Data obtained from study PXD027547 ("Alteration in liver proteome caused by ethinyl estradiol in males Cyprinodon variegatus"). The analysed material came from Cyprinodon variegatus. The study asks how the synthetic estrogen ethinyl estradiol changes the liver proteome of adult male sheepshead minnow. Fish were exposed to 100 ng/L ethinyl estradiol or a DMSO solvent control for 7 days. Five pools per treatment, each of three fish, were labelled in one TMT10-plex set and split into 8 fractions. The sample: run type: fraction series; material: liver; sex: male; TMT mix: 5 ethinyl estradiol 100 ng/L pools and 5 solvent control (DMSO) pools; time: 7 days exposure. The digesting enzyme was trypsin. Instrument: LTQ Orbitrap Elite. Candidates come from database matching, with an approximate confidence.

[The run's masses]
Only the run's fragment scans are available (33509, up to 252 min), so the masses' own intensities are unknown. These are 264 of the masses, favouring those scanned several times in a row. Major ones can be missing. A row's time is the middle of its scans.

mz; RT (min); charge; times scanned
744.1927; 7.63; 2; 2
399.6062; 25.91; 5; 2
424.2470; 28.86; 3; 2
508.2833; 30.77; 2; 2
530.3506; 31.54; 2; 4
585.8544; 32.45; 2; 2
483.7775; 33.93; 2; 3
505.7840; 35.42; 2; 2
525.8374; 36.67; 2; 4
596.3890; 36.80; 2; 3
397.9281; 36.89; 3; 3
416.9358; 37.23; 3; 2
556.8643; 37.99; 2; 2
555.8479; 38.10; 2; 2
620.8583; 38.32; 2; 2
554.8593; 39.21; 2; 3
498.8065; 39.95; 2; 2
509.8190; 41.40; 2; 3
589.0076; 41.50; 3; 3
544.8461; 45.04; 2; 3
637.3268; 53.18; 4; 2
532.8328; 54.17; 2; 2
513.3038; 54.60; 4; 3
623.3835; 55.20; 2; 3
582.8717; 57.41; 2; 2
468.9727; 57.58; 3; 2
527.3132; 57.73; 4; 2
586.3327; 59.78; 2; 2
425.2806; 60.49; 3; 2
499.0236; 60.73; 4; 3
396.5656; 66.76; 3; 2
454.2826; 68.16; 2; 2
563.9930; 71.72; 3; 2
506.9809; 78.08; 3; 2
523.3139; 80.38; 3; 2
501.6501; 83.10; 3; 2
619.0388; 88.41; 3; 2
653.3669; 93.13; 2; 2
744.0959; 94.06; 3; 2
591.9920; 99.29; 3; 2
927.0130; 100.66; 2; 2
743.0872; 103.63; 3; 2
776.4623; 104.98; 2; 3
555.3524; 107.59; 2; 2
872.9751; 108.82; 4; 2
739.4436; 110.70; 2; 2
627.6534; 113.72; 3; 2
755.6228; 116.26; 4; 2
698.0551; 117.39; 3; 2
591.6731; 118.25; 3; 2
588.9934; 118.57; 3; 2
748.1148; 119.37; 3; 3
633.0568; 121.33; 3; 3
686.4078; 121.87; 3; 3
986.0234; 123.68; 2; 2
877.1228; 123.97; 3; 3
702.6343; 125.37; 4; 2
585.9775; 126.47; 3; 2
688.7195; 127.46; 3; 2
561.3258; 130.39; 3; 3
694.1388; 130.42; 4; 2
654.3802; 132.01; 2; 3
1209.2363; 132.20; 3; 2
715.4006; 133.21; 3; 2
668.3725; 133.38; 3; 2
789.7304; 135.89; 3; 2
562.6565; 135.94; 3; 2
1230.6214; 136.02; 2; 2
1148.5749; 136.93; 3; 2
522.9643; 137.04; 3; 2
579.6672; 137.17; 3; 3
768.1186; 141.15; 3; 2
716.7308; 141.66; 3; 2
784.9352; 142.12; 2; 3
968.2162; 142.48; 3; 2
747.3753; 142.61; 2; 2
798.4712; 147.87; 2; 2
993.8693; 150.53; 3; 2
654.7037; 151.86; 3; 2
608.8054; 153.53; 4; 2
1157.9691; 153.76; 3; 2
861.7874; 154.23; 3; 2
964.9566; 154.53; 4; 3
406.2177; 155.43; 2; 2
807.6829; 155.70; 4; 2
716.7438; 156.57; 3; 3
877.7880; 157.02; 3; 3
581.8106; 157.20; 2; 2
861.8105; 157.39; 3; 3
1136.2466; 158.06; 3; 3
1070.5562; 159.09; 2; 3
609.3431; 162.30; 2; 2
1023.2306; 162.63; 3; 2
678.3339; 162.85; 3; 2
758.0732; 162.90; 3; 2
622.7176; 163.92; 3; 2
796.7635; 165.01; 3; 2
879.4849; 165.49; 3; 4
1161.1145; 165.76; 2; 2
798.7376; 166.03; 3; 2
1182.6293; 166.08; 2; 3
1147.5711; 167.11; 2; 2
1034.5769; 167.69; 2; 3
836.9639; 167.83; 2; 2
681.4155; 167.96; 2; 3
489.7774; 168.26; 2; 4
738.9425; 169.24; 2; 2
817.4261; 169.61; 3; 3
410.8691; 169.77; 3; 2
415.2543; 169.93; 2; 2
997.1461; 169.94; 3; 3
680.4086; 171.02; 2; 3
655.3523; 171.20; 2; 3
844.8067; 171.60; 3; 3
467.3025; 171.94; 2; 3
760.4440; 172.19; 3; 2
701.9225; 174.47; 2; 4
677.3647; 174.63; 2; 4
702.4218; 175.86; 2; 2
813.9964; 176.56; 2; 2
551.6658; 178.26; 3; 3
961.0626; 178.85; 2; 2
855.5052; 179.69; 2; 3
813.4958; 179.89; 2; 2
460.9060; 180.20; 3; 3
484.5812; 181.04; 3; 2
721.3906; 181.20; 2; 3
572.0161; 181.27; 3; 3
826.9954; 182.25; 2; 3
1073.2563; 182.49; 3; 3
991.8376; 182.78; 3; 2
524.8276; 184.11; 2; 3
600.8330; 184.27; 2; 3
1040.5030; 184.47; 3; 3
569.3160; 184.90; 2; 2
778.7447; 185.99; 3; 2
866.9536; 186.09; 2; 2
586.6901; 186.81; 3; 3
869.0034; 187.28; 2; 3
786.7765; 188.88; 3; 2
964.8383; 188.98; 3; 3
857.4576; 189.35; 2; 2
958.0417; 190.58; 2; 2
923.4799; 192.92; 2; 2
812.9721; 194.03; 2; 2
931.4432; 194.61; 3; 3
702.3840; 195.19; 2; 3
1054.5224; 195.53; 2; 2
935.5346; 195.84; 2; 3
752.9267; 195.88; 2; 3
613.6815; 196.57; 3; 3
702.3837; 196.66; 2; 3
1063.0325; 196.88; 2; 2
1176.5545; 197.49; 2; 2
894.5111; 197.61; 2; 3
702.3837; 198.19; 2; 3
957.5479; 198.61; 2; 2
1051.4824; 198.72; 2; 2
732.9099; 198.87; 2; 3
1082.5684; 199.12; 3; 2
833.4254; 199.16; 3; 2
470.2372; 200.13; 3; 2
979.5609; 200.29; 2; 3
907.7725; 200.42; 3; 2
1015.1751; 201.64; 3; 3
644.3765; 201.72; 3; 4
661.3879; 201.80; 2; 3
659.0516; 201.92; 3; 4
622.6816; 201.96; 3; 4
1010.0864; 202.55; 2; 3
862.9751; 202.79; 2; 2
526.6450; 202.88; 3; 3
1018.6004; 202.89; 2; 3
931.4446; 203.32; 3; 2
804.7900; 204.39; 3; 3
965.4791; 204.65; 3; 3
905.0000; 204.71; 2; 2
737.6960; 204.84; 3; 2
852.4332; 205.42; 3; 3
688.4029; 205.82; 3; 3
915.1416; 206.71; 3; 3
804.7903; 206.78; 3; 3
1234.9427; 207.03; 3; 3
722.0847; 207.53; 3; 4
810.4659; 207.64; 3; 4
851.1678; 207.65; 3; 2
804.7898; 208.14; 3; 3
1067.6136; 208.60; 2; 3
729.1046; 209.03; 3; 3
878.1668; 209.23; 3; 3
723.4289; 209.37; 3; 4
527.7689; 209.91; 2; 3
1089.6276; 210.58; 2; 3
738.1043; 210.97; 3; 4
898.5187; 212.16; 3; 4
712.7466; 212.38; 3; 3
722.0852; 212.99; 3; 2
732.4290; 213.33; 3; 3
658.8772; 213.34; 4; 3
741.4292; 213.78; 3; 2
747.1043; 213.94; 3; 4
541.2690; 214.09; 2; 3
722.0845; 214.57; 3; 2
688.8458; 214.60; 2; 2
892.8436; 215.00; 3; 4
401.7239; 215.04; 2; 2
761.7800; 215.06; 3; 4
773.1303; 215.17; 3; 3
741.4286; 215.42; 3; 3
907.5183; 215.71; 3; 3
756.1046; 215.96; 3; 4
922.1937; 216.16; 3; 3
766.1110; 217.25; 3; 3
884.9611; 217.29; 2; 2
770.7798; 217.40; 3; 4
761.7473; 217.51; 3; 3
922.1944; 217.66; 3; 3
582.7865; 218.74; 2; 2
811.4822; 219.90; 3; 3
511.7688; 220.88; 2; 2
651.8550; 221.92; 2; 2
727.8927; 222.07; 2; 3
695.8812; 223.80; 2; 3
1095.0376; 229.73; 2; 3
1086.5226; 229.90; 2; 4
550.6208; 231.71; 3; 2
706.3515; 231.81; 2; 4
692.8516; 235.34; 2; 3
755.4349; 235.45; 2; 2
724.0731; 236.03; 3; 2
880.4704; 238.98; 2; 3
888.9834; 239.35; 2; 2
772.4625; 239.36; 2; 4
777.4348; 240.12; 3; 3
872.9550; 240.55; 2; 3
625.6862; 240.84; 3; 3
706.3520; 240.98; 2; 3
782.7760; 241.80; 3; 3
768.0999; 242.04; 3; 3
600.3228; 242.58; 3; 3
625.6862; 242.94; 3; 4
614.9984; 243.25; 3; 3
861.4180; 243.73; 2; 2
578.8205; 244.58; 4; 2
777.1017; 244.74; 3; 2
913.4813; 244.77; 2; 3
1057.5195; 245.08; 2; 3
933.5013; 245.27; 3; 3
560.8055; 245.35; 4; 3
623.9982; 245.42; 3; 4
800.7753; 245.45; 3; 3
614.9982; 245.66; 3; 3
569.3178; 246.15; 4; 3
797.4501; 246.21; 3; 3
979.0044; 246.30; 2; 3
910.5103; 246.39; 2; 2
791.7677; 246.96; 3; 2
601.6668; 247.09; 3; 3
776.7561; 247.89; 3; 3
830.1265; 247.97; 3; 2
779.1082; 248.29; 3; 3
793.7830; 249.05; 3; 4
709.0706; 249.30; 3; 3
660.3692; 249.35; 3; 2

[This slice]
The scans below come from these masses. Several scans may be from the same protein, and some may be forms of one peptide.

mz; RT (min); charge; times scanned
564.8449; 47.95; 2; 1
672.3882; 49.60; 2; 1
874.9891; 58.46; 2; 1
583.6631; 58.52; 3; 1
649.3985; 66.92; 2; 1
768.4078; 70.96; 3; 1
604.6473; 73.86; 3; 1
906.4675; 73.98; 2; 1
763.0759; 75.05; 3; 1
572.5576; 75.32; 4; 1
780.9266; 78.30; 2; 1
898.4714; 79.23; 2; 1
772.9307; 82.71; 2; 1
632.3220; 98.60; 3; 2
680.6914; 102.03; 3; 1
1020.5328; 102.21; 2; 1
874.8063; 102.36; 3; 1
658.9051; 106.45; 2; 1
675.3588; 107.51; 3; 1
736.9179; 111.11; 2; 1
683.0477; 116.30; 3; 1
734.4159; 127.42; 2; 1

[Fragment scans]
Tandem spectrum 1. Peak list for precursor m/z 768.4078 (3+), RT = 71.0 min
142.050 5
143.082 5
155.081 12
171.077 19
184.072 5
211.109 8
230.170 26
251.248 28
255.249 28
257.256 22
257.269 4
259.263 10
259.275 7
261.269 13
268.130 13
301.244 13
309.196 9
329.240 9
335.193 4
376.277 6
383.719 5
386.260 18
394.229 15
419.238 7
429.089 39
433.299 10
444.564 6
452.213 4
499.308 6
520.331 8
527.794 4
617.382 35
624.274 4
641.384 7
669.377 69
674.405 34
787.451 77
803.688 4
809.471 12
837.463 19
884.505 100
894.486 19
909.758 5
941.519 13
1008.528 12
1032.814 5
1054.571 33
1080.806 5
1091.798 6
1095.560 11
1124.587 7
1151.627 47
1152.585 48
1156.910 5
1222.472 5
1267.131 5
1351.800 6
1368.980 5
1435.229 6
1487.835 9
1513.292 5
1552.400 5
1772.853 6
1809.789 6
Top candidate: [+229.1629]-VGP[+15.9949]P[+15.9949]GPAGNSGPP[+15.9949]GPP[+15.9949]GPSGK[+229.1629]
Chance of being right: 0.75
Explained peaks: 143.082 (internal-GP[+15.9949]-CO); 155.081 (internal-GP); 171.077 (internal-GP[+15.9949]); 211.109 (internal-PP[+15.9949]); 230.170 (intact tag); 268.130 (internal-P[+15.9949]GP); 301.244 (a1); 309.196 (y4²⁺); 329.240 (b1); 376.277 (y1); 386.260 (b2); 394.229 (y6²⁺); 433.299 (y2); 452.213 (internal-P[+15.9949]P[+15.9949]GPA); 499.308 (b3); 520.331 (y3); 527.794 (y9²⁺); 617.382 (y4); 641.384 (a5); 669.377 (b5); 674.405 (y5); 787.451 (y6); 809.471 (a7); 837.463 (b7); 884.505 (y7); 894.486 (b8); 941.519 (y8); 1008.528 (b9); 1054.571 (y9); 1095.560 (b10); 1124.587 (a11); 1151.627 (y10); 1152.585 (b11)

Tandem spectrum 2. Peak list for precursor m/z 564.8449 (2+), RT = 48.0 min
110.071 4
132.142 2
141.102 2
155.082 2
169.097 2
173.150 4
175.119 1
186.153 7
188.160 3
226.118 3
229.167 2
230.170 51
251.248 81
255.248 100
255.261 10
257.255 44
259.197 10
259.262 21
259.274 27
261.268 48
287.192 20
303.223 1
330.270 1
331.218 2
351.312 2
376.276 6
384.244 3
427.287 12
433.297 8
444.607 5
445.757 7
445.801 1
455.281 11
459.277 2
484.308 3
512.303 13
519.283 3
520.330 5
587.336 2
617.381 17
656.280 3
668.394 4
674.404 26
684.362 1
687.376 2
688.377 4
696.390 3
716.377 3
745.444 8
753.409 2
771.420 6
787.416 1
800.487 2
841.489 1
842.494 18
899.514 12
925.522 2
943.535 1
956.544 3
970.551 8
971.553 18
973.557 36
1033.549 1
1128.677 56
Top candidate: [+229.1629]-GPAGPSGK[+229.1629]
Chance of being right: 0.99
Explained peaks: 226.118 (internal-PAG); 230.170 (intact tag); 259.197 (a1); 287.192 (b1); 376.276 (y1); 384.244 (b2); 427.287 (a3); 433.297 (y2); 455.281 (b3); 484.308 (a4); 512.303 (b4); 520.330 (y3); 617.381 (y4); 668.394 (a6); 674.404 (y5); 696.390 (b6); 745.444 (y6); 753.409 (b7); 842.494 (y7); 1128.677 (parent)

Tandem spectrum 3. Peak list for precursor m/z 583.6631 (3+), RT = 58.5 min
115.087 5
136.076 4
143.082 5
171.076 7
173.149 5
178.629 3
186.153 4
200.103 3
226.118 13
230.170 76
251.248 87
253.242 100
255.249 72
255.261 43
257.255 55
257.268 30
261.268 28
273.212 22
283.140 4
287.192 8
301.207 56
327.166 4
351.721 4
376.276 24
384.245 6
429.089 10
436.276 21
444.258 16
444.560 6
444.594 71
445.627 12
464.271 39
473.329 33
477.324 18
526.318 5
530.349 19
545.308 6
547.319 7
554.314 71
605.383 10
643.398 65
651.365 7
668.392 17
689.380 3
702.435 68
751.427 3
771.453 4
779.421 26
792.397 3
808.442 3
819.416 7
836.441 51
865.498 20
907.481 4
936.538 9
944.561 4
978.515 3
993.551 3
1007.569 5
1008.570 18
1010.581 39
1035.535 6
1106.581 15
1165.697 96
Top candidate: [+229.1629]-GPP[+15.9949]GPQGAAGAP[+15.9949]GPK[+229.1629]
Chance of being right: 0.75
Explained peaks: 200.103 (internal-GAA); 230.170 (intact tag); 283.140 (internal-GPQ); 287.192 (b1); 376.276 (y1); 384.245 (b2); 473.329 (y2); 526.318 (a4); 530.349 (y3); 554.314 (b4); 643.398 (y4); 651.365 (b5); 751.427 (a6); 771.453 (y6); 779.421 (b6); 819.416 (b7-NH3); 836.441 (b7); 907.481 (b8); 978.515 (b9); 1035.535 (b10); 1106.581 (b11)

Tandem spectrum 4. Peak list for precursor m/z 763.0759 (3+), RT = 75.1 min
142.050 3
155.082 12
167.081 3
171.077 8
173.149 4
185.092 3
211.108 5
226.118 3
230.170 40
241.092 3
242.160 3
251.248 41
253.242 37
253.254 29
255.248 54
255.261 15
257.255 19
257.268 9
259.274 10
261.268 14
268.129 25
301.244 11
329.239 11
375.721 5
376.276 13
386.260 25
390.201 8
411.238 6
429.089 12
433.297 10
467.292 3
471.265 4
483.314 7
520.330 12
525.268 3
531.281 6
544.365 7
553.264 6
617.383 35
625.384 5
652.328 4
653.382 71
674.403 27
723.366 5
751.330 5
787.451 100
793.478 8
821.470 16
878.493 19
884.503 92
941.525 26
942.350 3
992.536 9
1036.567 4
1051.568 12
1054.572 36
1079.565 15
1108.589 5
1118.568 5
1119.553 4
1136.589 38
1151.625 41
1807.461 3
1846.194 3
Top candidate: [+229.1629]-VGPP[+15.9949]GPAGNSGPP[+15.9949]GPP[+15.9949]GPSGK[+229.1629]
Chance of being right: 0.75
Explained peaks: 155.082 (internal-GP); 167.081 (internal-PS-H2O); 171.077 (internal-P[+15.9949]G); 185.092 (internal-PS); 211.108 (internal-PP[+15.9949]); 226.118 (internal-GPA); 230.170 (intact tag); 268.129 (internal-GPP[+15.9949]); 301.244 (a1); 329.239 (b1); 376.276 (y1); 386.260 (b2); 433.297 (y2); 471.265 (y8²⁺); 483.314 (b3); 520.330 (y3); 617.383 (y4); 625.384 (a5); 653.382 (b5); 674.403 (y5); 787.451 (y6); 793.478 (a7); 821.470 (b7); 878.493 (b8); 884.503 (y7); 941.525 (y8); 992.536 (b9); 1036.567 (y9-H2O); 1051.568 (a10); 1054.572 (y9); 1079.565 (b10); 1108.589 (a11); 1119.553 (b11-NH3); 1136.589 (b11); 1151.625 (y10)

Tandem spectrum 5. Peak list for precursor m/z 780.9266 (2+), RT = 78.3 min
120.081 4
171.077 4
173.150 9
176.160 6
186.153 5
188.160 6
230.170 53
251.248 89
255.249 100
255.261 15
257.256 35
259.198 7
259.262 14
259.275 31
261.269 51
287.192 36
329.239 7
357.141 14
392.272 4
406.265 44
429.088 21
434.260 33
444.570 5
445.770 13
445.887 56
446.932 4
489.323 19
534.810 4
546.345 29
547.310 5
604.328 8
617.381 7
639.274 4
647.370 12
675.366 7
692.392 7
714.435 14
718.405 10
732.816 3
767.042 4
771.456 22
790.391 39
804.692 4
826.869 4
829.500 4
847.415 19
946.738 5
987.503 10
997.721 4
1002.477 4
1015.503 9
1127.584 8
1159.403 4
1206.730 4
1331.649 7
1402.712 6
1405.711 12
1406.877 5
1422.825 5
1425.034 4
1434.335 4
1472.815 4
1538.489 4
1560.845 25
Top candidate: [+229.1629]-GFP[+15.9949]GADGPAGP[+15.9949]K[+229.1629]
Chance of being right: 0.90
Explained peaks: 120.081 (immonium F); 230.170 (intact tag); 259.198 (a1); 287.192 (b1); 357.141 (internal-P[+15.9949]GAD); 406.265 (a2); 434.260 (b2); 489.323 (y2); 546.345 (y3); 547.310 (b3); 604.328 (b4); 617.381 (y4); 647.370 (a5); 675.366 (b5); 714.435 (y5); 771.456 (y6); 790.391 (b6); 847.415 (b7); 987.503 (a9); 1015.503 (b9); 1127.584 (y10); 1560.845 (parent)

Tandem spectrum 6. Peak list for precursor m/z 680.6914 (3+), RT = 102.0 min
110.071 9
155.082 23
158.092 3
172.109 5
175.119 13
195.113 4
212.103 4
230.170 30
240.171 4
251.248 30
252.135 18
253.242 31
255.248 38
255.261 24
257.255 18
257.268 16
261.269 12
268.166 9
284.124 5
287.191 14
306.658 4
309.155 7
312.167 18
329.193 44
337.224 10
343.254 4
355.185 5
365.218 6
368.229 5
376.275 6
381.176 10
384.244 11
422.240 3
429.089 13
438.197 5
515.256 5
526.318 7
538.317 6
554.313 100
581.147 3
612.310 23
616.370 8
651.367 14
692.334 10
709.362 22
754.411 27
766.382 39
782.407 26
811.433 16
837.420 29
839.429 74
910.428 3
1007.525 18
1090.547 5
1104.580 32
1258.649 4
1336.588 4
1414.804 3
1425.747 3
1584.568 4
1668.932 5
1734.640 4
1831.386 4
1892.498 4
Top candidate: [+229.1629]-GPP[+15.9949]GPMGPPGLAGPPGEPGR
Chance of being right: 0.75
Competing matches: [+229.1629]-GPPGPM[+15.9949]GPPGLAGPPGEPGR (0.25)
The site of the modification is ambiguous.
Explained peaks (top candidate): 155.082 (internal-GP); 158.092 (y1-NH3); 175.119 (y1); 195.113 (internal-PP); 230.170 (intact tag); 252.135 (internal-GPP); 268.166 (internal-PGL); 284.124 (internal-PGE); 287.191 (b1); 306.658 (y6²⁺); 309.155 (internal-GPPG); 312.167 (y3-NH3); 329.193 (y3); 355.185 (y7²⁺); 365.218 (internal-PPGL); 381.176 (internal-PPGE); 384.244 (b2); 438.197 (internal-PGEPG); 515.256 (y5); 526.318 (a4); 554.313 (b4); 612.310 (y6); 651.367 (b5); 692.334 (y7-NH3); 709.362 (y7); 754.411 (a6); 766.382 (y8); 782.407 (b6); 811.433 (a7); 837.420 (y9); 839.429 (b7); 1007.525 (y11); 1090.547 (b10); 1104.580 (y12); 1258.649 (y14)

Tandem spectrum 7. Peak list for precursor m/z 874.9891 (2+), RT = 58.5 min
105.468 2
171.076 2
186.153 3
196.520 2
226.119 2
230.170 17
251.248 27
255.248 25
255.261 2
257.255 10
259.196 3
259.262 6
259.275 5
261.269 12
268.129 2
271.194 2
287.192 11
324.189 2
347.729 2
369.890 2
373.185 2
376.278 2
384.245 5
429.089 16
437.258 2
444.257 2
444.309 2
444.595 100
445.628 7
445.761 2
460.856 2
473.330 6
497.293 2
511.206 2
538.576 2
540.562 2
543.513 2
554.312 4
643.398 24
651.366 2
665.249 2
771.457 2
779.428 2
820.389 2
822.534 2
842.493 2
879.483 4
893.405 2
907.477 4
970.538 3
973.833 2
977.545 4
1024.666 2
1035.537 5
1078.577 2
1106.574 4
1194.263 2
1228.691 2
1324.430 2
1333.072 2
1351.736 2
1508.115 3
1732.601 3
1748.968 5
Top candidate: [+229.1629]-GPP[+15.9949]GPQGAAGAP[+15.9949]GPK[+229.1629]
Chance of being right: 0.75
Explained peaks: 230.170 (intact tag); 259.196 (a1); 268.129 (internal-PP[+15.9949]G); 287.192 (b1); 376.278 (y1); 384.245 (b2); 473.330 (y2); 497.293 (b3); 554.312 (b4); 643.398 (y4); 651.366 (b5); 771.457 (y6); 779.428 (b6); 842.493 (y7); 879.483 (a8); 907.477 (b8); 970.538 (y9); 1035.537 (b10); 1078.577 (a11); 1106.574 (b11); 1748.968 (parent)

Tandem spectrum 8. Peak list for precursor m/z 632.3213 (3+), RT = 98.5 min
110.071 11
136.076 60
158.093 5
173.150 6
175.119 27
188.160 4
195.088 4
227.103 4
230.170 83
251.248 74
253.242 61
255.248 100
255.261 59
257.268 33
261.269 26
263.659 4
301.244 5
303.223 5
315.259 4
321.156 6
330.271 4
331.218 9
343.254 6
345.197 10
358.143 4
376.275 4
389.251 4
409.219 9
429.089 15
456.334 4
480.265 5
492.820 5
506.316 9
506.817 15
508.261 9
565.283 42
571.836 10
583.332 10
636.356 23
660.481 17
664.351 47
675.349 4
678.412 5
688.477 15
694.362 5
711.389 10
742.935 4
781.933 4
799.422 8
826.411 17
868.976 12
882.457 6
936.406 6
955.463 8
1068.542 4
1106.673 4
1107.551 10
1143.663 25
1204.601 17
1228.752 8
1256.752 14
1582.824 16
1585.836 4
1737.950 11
Top candidate: [+229.1629]-DYGVYLEDQGHTLR
Chance of being right: 0.99
Explained peaks: 110.071 (immonium H); 136.076 (immonium Y); 158.093 (y1-NH3); 175.119 (y1); 230.170 (intact tag); 263.659 (y4²⁺); 345.197 (b1); 389.251 (y3); 409.219 (internal-GHTL); 480.265 (a2); 508.261 (b2); 565.283 (b3); 583.332 (y5); 636.356 (a4); 664.351 (b4); 711.389 (y6); 826.411 (y7); 955.463 (y8); 1068.542 (y9)

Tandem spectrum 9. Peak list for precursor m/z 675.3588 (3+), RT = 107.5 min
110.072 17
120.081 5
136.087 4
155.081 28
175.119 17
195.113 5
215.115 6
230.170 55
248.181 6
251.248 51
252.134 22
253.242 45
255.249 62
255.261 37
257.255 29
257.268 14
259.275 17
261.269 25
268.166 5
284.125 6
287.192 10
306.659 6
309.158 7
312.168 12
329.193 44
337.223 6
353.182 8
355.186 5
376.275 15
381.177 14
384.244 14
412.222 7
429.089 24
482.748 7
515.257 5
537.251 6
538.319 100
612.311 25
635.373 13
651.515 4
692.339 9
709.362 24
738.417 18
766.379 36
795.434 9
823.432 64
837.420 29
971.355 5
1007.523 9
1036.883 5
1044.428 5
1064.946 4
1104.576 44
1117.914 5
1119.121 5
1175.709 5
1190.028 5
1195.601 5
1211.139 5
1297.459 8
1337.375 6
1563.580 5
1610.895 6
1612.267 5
Top candidate: [+229.1629]-GPPGPMGPPGLAGPPGEPGR
Chance of being right: 0.99
Explained peaks: 155.081 (internal-PG); 175.119 (y1); 195.113 (internal-PP); 215.115 (y2-NH3); 230.170 (intact tag); 252.134 (internal-PPG); 268.166 (internal-PGL); 284.125 (internal-PGE); 287.192 (b1); 306.659 (y6²⁺); 309.158 (internal-GPPG); 312.168 (y3-NH3); 329.193 (y3); 355.186 (y7²⁺); 381.177 (internal-PPGE); 384.244 (b2); 515.257 (y5); 537.251 (internal-PPGPMG); 538.319 (b4); 612.311 (y6); 635.373 (b5); 692.339 (y7-NH3); 709.362 (y7); 766.379 (y8); 795.434 (a7); 823.432 (b7); 837.420 (y9); 1007.523 (y11); 1104.576 (y12)

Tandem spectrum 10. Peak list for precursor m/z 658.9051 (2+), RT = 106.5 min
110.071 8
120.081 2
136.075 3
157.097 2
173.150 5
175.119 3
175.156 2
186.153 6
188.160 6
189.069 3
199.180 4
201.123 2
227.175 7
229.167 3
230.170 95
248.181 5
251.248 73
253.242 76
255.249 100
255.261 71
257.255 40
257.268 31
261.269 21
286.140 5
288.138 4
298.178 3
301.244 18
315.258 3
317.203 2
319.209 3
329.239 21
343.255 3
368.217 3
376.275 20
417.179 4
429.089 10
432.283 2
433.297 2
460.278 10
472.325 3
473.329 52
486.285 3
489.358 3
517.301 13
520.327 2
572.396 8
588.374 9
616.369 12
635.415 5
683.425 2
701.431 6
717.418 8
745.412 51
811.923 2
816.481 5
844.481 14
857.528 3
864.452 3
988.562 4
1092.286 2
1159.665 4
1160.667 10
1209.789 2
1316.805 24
Top candidate: [+229.1629]-VMGVEVPK[+229.1629]
Chance of being right: 0.99
Explained peaks: 230.170 (intact tag); 286.140 (internal-GVE); 288.138 (internal-MGV); 301.244 (a1); 329.239 (b1); 376.275 (y1); 417.179 (internal-MGVE); 432.283 (a2); 460.278 (b2); 473.329 (y2); 517.301 (b3); 572.396 (y3); 588.374 (a4); 616.369 (b4); 683.425 (y4-H2O); 717.418 (a5); 745.412 (b5); 816.481 (a6); 844.481 (b6); 857.528 (y6); 988.562 (y7); 1316.805 (parent)

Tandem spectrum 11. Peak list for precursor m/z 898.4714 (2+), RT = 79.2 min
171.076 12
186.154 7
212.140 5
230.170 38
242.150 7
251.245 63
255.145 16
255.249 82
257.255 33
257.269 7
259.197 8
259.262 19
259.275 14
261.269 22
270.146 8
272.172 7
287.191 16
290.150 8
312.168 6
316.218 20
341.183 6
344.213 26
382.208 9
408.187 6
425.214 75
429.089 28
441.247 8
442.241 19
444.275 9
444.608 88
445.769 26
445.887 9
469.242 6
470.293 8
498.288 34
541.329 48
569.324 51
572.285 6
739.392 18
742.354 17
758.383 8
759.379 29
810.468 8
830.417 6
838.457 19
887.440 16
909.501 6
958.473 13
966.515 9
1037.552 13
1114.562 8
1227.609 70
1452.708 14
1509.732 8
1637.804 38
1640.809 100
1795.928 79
Top candidate: [+229.1629]-GGPGAP[+15.9949]GVAGAP[+15.9949]GFP[+15.9949]GPR
Chance of being right: 0.75
Explained peaks: 230.170 (intact tag); 255.145 (y2-NH3); 259.197 (a1); 270.146 (internal-P[+15.9949]GV); 272.172 (y2); 287.191 (b1); 312.168 (y3-NH3); 316.218 (a2); 341.183 (internal-AP[+15.9949]GV); 344.213 (b2); 425.214 (y4-NH3); 442.241 (y4); 469.242 (internal-P[+15.9949]GVAGA); 470.293 (a4); 498.288 (b4); 541.329 (a5); 569.324 (b5); 572.285 (y5-NH3); 739.392 (b7); 742.354 (y7-NH3); 759.379 (y7); 810.468 (a8); 830.417 (y8); 838.457 (b8); 887.440 (y9); 909.501 (b9); 958.473 (y10); 966.515 (b10); 1037.552 (b11); 1114.562 (y12); 1227.609 (y13); 1452.708 (y16); 1509.732 (y17); 1795.928 (parent)

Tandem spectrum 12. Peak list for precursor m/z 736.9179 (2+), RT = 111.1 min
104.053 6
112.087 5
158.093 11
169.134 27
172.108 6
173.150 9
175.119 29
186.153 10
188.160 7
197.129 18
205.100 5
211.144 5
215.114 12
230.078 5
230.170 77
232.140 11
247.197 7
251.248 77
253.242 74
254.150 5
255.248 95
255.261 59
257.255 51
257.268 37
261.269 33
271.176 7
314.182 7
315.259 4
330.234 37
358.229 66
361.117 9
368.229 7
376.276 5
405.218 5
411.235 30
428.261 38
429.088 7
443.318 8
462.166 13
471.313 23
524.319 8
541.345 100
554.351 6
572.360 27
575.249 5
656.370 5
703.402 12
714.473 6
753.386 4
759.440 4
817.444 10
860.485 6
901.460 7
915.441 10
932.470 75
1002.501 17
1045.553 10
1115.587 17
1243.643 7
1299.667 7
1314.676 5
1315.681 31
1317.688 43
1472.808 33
Top candidate: [+229.1629]-QITMNDLPVGR
Chance of being right: 0.90
Explained peaks: 104.053 (immonium M); 112.087 (immonium R-NH3); 158.093 (y1-NH3); 169.134 (internal-PV-CO); 175.119 (y1); 197.129 (internal-PV); 211.144 (internal-LP); 215.114 (y2-NH3); 230.078 (internal-ND); 230.170 (intact tag); 232.140 (y2); 254.150 (internal-PVG); 271.176 (y5²⁺); 314.182 (y3-NH3); 330.234 (a1); 358.229 (b1); 361.117 (internal-MND); 411.235 (y4-NH3); 428.261 (y4); 443.318 (a2); 462.166 (internal-TMND); 471.313 (b2); 524.319 (y5-NH3); 541.345 (y5); 554.351 (b3-H2O); 572.360 (b3); 656.370 (y6); 703.402 (b4); 753.386 (y7-NH3); 817.444 (b5); 901.460 (y8); 915.441 (b6-NH3); 932.470 (b6); 1002.501 (y9); 1045.553 (b7); 1115.587 (y10); 1472.808 (parent)

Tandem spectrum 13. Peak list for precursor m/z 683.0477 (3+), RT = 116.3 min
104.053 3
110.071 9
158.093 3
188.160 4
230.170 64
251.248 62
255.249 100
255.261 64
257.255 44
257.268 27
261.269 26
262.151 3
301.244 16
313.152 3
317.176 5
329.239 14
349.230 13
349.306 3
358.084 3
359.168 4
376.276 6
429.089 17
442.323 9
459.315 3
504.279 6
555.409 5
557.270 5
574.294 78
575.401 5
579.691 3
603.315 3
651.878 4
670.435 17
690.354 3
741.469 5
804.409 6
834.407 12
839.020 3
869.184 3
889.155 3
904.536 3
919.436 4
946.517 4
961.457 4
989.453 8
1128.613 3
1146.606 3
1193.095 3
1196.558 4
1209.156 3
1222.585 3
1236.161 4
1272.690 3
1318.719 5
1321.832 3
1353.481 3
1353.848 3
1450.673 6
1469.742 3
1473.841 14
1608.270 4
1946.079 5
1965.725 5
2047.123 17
Top candidate: [+229.1629]-VLLDAMEK[+229.1629]DPTNSR
Chance of being right: 0.99
Explained peaks: 104.053 (immonium M); 158.093 (y1-NH3); 230.170 (intact tag); 262.151 (y2); 301.244 (a1); 313.152 (internal-PTN); 329.239 (b1); 359.168 (y3-NH3); 442.323 (b2); 555.409 (b3); 557.270 (y5-NH3); 574.294 (y5); 670.435 (b4); 741.469 (b5); 1473.841 (b9); 2047.123 (parent)

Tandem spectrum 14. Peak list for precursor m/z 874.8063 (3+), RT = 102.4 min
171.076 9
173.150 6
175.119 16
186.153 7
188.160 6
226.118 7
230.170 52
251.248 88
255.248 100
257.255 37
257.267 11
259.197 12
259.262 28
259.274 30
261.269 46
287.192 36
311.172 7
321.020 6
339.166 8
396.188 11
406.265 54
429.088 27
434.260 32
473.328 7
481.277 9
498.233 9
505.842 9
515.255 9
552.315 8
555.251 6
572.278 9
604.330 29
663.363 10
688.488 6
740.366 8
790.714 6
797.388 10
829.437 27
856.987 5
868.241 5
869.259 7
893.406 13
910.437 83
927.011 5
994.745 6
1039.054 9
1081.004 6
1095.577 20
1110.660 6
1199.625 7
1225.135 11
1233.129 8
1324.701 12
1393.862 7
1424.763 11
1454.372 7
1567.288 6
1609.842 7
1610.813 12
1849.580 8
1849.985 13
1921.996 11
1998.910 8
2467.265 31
Top candidate: [+229.1629]-GFP[+15.9949]GPAGLAGEVGK[+229.1629]P[+15.9949]GPAGPGGER
Chance of being right: 0.75
Explained peaks: 175.119 (y1); 226.118 (internal-GPA); 230.170 (intact tag); 259.197 (a1); 287.192 (b1); 339.166 (internal-P[+15.9949]GPA); 396.188 (internal-P[+15.9949]GPAG); 406.265 (a2); 434.260 (b2); 498.233 (y5-NH3); 515.255 (y5); 555.251 (y6-NH3); 572.278 (y6); 604.330 (b4); 740.366 (y8); 797.388 (y9); 829.437 (b7); 856.987 (b14²⁺); 893.406 (y10-NH3); 910.437 (y10); 1199.625 (b11); 1324.701 (y12); 1609.842 (y15); 1921.996 (y19)

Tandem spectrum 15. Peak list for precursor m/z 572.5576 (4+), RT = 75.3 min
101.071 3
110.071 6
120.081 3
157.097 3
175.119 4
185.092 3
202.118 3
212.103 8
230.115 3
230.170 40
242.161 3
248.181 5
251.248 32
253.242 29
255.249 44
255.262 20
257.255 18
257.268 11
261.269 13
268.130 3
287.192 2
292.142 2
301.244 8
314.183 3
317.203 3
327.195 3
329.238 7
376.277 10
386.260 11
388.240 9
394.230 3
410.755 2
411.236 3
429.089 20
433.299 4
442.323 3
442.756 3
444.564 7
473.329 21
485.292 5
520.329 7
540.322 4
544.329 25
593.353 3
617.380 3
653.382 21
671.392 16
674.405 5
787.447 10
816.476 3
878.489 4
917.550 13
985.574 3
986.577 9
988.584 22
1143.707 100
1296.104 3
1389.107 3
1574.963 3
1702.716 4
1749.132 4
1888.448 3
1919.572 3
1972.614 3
Top candidate: [+229.1629]-VGPP[+15.9949]GPAGNSGPP[+15.9949]GPP[+15.9949]GPSGK[+229.1629]
Chance of being right: 0.35
Explained peaks: 230.170 (intact tag); 301.244 (a1); 329.238 (b1); 376.277 (y1); 386.260 (b2); 394.230 (y6²⁺); 433.299 (y2); 442.756 (y7²⁺); 520.329 (y3); 617.380 (y4); 653.382 (b5); 674.405 (y5); 787.447 (y6); 878.489 (b8)

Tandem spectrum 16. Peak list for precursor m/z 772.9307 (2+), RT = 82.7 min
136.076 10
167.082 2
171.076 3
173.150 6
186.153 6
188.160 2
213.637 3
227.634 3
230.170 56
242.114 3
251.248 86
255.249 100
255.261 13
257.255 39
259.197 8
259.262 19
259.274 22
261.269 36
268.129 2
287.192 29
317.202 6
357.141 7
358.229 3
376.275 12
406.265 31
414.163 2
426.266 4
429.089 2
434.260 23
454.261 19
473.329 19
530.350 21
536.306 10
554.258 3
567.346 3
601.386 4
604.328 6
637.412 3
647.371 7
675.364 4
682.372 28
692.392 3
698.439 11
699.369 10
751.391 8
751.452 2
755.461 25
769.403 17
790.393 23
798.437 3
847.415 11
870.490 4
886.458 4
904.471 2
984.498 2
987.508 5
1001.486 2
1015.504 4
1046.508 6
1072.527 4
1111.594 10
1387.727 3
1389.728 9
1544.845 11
Compared with scan 5, this peptide measures about 15.99 Da lighter. Shared peaks include scan 5's b1, b2, b4, b5, b6, b7 and b9. Shifted by that mass: scan 5's y2 to 473.329, y3 to 530.350, y4 to 601.386, y5 to 698.439, y6 to 755.461.
Top candidate: [+229.1629]-GFP[+15.9949]GADGPAGPK[+229.1629]
Chance of being right: 0.75
Explained peaks: 230.170 (intact tag); 242.114 (internal-P[+15.9949]GA); 259.197 (a1); 287.192 (b1); 357.141 (internal-P[+15.9949]GAD); 376.275 (y1); 406.265 (a2); 414.163 (internal-P[+15.9949]GADG); 434.260 (b2); 473.329 (y2); 530.350 (y3); 601.386 (y4); 604.328 (b4); 647.371 (a5); 675.364 (b5); 698.439 (y5); 755.461 (y6); 790.393 (b6); 847.415 (b7); 870.490 (y7); 987.508 (a9); 1015.504 (b9); 1072.527 (b10); 1111.594 (y10); 1544.845 (parent)

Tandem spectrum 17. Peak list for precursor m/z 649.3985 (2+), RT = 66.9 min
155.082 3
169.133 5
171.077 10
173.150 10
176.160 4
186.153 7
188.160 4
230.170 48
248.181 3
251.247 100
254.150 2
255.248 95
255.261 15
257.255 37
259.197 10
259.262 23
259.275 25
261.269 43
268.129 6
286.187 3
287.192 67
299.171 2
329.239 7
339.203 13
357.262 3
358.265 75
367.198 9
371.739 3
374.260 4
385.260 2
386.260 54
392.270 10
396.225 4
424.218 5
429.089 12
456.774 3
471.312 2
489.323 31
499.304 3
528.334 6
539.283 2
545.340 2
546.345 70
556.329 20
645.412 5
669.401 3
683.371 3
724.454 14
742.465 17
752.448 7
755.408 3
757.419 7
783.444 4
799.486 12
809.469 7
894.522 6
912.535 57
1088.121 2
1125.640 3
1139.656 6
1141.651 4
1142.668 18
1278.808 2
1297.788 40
Top candidate: [+229.1629]-GVP[+15.9949]GPVGP[+15.9949]K[+229.1629]
Chance of being right: 0.90
Explained peaks: 155.082 (internal-GP); 171.077 (internal-P[+15.9949]G); 230.170 (intact tag); 254.150 (internal-GPV); 259.197 (a1); 268.129 (internal-P[+15.9949]GP); 287.192 (b1); 358.265 (a2); 367.198 (internal-VP[+15.9949]GP); 371.739 (y5²⁺); 386.260 (b2); 424.218 (internal-P[+15.9949]GPVG); 456.774 (y7²⁺); 471.312 (a3); 489.323 (y2); 499.304 (b3); 528.334 (y3-H2O); 546.345 (y3); 556.329 (b4); 645.412 (y4); 724.454 (a6); 742.465 (y5); 752.448 (b6); 799.486 (y6); 809.469 (b7); 912.535 (y7); 1297.788 (parent)

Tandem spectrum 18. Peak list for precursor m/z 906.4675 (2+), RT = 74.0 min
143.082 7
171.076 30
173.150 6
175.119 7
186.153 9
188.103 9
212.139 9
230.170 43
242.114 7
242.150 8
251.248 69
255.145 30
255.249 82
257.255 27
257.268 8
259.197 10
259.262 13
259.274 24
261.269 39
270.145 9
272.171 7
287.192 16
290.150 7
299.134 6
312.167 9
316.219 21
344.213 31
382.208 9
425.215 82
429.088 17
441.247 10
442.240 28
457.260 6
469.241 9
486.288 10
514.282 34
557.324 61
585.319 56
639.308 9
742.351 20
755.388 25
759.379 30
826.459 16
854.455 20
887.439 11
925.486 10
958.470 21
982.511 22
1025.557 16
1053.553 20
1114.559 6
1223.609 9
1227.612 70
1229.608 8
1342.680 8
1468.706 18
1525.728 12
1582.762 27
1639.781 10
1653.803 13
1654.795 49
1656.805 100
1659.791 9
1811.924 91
Top candidate: [+229.1629]-GGP[+15.9949]GAP[+15.9949]GVAGAP[+15.9949]GFP[+15.9949]GPR
Chance of being right: 0.75
Explained peaks: 143.082 (internal-GP[+15.9949]-CO); 171.076 (internal-GP[+15.9949]); 175.119 (y1); 230.170 (intact tag); 242.114 (internal-P[+15.9949]GA); 255.145 (y2-NH3); 259.197 (a1); 270.145 (internal-P[+15.9949]GV); 272.171 (y2); 287.192 (b1); 299.134 (internal-GP[+15.9949]GA); 312.167 (y3-NH3); 316.219 (a2); 344.213 (b2); 425.215 (y4-NH3); 442.240 (y4); 457.260 (b3); 469.241 (internal-P[+15.9949]GVAGA); 486.288 (a4); 514.282 (b4); 557.324 (a5); 585.319 (b5); 742.351 (y7-NH3); 755.388 (b7); 759.379 (y7); 826.459 (a8); 854.455 (b8); 887.439 (y9); 925.486 (b9); 958.470 (y10); 982.511 (b10); 1025.557 (a11); 1053.553 (b11); 1114.559 (y12); 1223.609 (b13); 1227.612 (y13); 1468.706 (y16); 1525.728 (y17); 1811.924 (parent)

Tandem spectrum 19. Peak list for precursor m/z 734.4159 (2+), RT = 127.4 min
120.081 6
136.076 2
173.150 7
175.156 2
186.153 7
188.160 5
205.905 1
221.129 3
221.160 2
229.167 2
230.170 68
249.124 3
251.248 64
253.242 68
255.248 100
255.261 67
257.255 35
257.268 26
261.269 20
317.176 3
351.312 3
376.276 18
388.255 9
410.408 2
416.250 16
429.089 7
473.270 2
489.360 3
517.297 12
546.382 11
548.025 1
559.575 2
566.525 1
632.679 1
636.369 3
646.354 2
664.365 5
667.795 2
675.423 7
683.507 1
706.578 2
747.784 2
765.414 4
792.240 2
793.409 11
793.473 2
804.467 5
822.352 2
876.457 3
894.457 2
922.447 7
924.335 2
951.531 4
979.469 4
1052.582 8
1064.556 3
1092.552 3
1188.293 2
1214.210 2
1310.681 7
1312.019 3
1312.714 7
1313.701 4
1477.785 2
Top candidate: [+229.1629]-WTFEEGIK[+229.1629]
Chance of being right: 0.99
Explained peaks: 120.081 (immonium F); 230.170 (intact tag); 376.276 (y1); 388.255 (a1); 416.250 (b1); 489.360 (y2); 517.297 (b2); 546.382 (y3); 636.369 (a3); 646.354 (b3-H2O); 664.365 (b3); 675.423 (y4); 765.414 (a4); 793.409 (b4); 804.467 (y5); 894.457 (a5); 922.447 (b5); 951.531 (y6); 979.469 (b6); 1052.582 (y7); 1064.556 (a7); 1092.552 (b7)

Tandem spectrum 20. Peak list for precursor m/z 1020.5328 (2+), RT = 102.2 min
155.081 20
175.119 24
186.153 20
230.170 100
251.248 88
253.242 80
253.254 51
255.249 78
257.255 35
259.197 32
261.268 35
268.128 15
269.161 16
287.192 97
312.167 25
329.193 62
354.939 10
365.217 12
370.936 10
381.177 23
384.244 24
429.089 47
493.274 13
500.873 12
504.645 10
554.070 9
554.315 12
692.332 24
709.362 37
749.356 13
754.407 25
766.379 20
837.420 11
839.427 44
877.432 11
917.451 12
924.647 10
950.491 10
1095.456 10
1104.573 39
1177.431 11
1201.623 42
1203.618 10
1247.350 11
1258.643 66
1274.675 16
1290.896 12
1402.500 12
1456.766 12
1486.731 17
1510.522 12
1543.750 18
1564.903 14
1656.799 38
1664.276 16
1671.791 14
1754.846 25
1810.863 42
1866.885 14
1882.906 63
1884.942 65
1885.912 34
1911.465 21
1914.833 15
Against scan 9, the neutral mass is about 16.00 Da heavier. Recurring here: scan 9's b1, b2, y1, y3, y7, y8, y9 and y12. Shifted by that mass: that scan's b4 to 554.315, b7 to 839.427.
Top candidate: [+229.1629]-GPP[+15.9949]GPMGPPGLAGPPGEPGR
Chance of being right: 0.65
Competing matches: [+229.1629]-GPPGPM[+15.9949]GPPGLAGPPGEPGR (0.35)
The site of the modification is ambiguous.
Explained peaks (top candidate): 175.119 (y1); 230.170 (intact tag); 259.197 (a1); 268.128 (internal-PP[+15.9949]G); 287.192 (b1); 312.167 (y3-NH3); 329.193 (y3); 365.217 (internal-PPGL); 381.177 (internal-PPGE); 384.244 (b2); 493.274 (internal-PPGLAG); 554.315 (b4); 692.332 (y7-NH3); 709.362 (y7); 749.356 (y8-NH3); 766.379 (y8); 837.420 (y9); 839.427 (b7); 877.432 (y19²⁺); 950.491 (y10); 1104.573 (y12); 1201.623 (y13); 1203.618 (b11); 1258.643 (y14); 1274.675 (b12); 1486.731 (y16); 1543.750 (y17); 1656.799 (y18)

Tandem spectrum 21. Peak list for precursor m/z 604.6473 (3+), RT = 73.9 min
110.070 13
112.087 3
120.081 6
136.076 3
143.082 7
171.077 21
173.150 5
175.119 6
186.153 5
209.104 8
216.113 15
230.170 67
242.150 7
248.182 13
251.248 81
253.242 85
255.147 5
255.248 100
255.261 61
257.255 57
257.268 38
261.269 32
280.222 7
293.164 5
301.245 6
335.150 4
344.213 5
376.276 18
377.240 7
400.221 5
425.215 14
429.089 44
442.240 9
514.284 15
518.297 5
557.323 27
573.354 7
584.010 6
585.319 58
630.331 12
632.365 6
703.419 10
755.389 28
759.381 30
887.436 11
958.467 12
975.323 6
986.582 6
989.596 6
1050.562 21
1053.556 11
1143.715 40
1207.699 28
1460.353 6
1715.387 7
Top candidate: [+229.1629]-GGP[+15.9949]GAP[+15.9949]GVAGAP[+15.9949]GFP[+15.9949]GPR
Chance of being right: 0.70
Explained peaks: 112.087 (immonium R-NH3); 120.081 (immonium F); 175.119 (y1); 230.170 (intact tag); 255.147 (y2-NH3); 344.213 (b2); 425.215 (y4-NH3); 442.240 (y4); 514.284 (b4); 557.323 (a5); 585.319 (b5); 755.389 (b7); 759.381 (y7); 887.436 (y9); 958.467 (y10); 1053.556 (b11)

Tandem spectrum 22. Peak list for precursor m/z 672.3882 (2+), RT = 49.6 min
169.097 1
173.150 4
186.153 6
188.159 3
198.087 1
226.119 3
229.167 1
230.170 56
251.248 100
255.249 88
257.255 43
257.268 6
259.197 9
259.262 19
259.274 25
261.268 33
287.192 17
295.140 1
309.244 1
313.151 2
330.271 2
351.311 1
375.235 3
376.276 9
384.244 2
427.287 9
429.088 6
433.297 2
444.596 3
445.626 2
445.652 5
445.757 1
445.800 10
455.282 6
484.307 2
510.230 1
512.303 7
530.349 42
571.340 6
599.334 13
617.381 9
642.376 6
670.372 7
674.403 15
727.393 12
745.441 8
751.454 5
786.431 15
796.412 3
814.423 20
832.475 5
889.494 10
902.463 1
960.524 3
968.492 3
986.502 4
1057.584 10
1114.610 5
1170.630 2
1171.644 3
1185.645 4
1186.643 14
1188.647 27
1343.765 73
Top candidate: [+229.1629]-GPAGSAGSPGK[+229.1629]
Chance of being right: 0.99
Explained peaks: 226.119 (internal-PAG); 230.170 (intact tag); 259.197 (a1); 287.192 (b1); 313.151 (internal-PAGS); 376.276 (y1); 384.244 (b2); 427.287 (a3); 433.297 (y2); 455.282 (b3); 484.307 (a4); 512.303 (b4); 530.349 (y3); 571.340 (a5); 599.334 (b5); 617.381 (y4); 642.376 (a6); 670.372 (b6); 674.403 (y5); 727.393 (b7); 745.441 (y6); 786.431 (a8); 796.412 (b8-H2O); 814.423 (b8); 832.475 (y7); 889.494 (y8); 960.524 (y9); 968.492 (b10); 1057.584 (y10); 1343.765 (parent)

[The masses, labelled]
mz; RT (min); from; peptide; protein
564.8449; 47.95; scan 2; [+229.1629]-GPAGPSGK[+229.1629]; Collagen, type I, alpha 1a (A0A3Q2CSU4)
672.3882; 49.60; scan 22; [+229.1629]-GPAGSAGSPGK[+229.1629]; Collagen, type I, alpha 1a (A0A3Q2CSU4)
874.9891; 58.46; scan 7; [+229.1629]-GPP[+15.9949]GPQGAAGAP[+15.9949]GPK[+229.1629] (uncertain); Collagen, type I, alpha 1a (A0A3Q2CSU4), if the peptide is right
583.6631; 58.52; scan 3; [+229.1629]-GPP[+15.9949]GPQGAAGAP[+15.9949]GPK[+229.1629] (uncertain); Collagen, type I, alpha 1a (A0A3Q2CSU4), if the peptide is right
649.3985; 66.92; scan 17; [+229.1629]-GVP[+15.9949]GPVGP[+15.9949]K[+229.1629]; Collagen, type I, alpha 1a (A0A3Q2CSU4)
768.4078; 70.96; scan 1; [+229.1629]-VGP[+15.9949]P[+15.9949]GPAGNSGPP[+15.9949]GPP[+15.9949]GPSGK[+229.1629] (uncertain); Collagen, type I, alpha 1a (A0A3Q2CSU4), if the peptide is right
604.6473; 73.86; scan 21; [+229.1629]-GGP[+15.9949]GAP[+15.9949]GVAGAP[+15.9949]GFP[+15.9949]GPR (uncertain); Collagen, type I, alpha 1a (A0A3Q2CSU4), if the peptide is right
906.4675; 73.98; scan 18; [+229.1629]-GGP[+15.9949]GAP[+15.9949]GVAGAP[+15.9949]GFP[+15.9949]GPR (uncertain); Collagen, type I, alpha 1a (A0A3Q2CSU4), if the peptide is right
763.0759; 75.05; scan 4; [+229.1629]-VGPP[+15.9949]GPAGNSGPP[+15.9949]GPP[+15.9949]GPSGK[+229.1629] (uncertain); Collagen, type I, alpha 1a (A0A3Q2CSU4), if the peptide is right
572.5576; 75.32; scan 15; [+229.1629]-VGPP[+15.9949]GPAGNSGPP[+15.9949]GPP[+15.9949]GPSGK[+229.1629] (only a guess); Collagen, type I, alpha 1a (A0A3Q2CSU4), if the peptide is right
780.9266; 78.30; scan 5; [+229.1629]-GFP[+15.9949]GADGPAGP[+15.9949]K[+229.1629]; Collagen, type I, alpha 1a (A0A3Q2CSU4)
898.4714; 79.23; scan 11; [+229.1629]-GGPGAP[+15.9949]GVAGAP[+15.9949]GFP[+15.9949]GPR (uncertain); Collagen, type I, alpha 1a (A0A3Q2CSU4), if the peptide is right
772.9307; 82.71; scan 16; [+229.1629]-GFP[+15.9949]GADGPAGPK[+229.1629] (uncertain); Collagen, type I, alpha 1a (A0A3Q2CSU4), if the peptide is right
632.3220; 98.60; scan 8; [+229.1629]-DYGVYLEDQGHTLR; thioredoxin-dependent peroxiredoxin (A0A3Q2D9G5)
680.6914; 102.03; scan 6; [+229.1629]-GPP[+15.9949]GPMGPPGLAGPPGEPGR (site uncertain); Collagen, type I, alpha 1a (A0A3Q2CSU4)
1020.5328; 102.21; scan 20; [+229.1629]-GPP[+15.9949]GPMGPPGLAGPPGEPGR (site uncertain); Collagen, type I, alpha 1a (A0A3Q2CSU4)
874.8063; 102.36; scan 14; [+229.1629]-GFP[+15.9949]GPAGLAGEVGK[+229.1629]P[+15.9949]GPAGPGGER (uncertain); Collagen, type I, alpha 1a (A0A3Q2CSU4), if the peptide is right
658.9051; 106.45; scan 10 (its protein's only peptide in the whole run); [+229.1629]-VMGVEVPK[+229.1629]; Glutathione S-transferase theta 1b (A0A3Q2CSC1) (rests on one peptide)
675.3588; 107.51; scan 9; [+229.1629]-GPPGPMGPPGLAGPPGEPGR; Collagen, type I, alpha 1a (A0A3Q2CSU4)
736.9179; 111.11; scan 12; [+229.1629]-QITMNDLPVGR; thioredoxin-dependent peroxiredoxin (A0A3Q2D9G5)
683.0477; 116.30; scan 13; [+229.1629]-VLLDAMEK[+229.1629]DPTNSR; Pre-mRNA-processing factor 39 (A0A3Q2D3N2)
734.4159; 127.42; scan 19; [+229.1629]-WTFEEGIK[+229.1629]; Pre-mRNA-processing factor 39 (A0A3Q2D3N2)

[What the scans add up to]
- Scans 2, 5, 6, 9, 17, 20 and 22: 5 peptides of Collagen, type I, alpha 1a (A0A3Q2CSU4). These scans cover residues 205-212, 478-489, 496-504, 979-998 and 1126-1136 of its 1445 residues. Scans 1, 3, 4, 7, 11, 14, 15, 16, 18 and 21 may belong here too.
- Scans 8 and 12: 2 peptides of thioredoxin-dependent peroxiredoxin (A0A3Q2D9G5). These scans cover residues 176-189 and 202-212 of its 260 residues.
- Scans 13 and 19: 2 peptides of Pre-mRNA-processing factor 39 (A0A3Q2D3N2). These scans cover residues 414-421 and 597-610 of its 763 residues.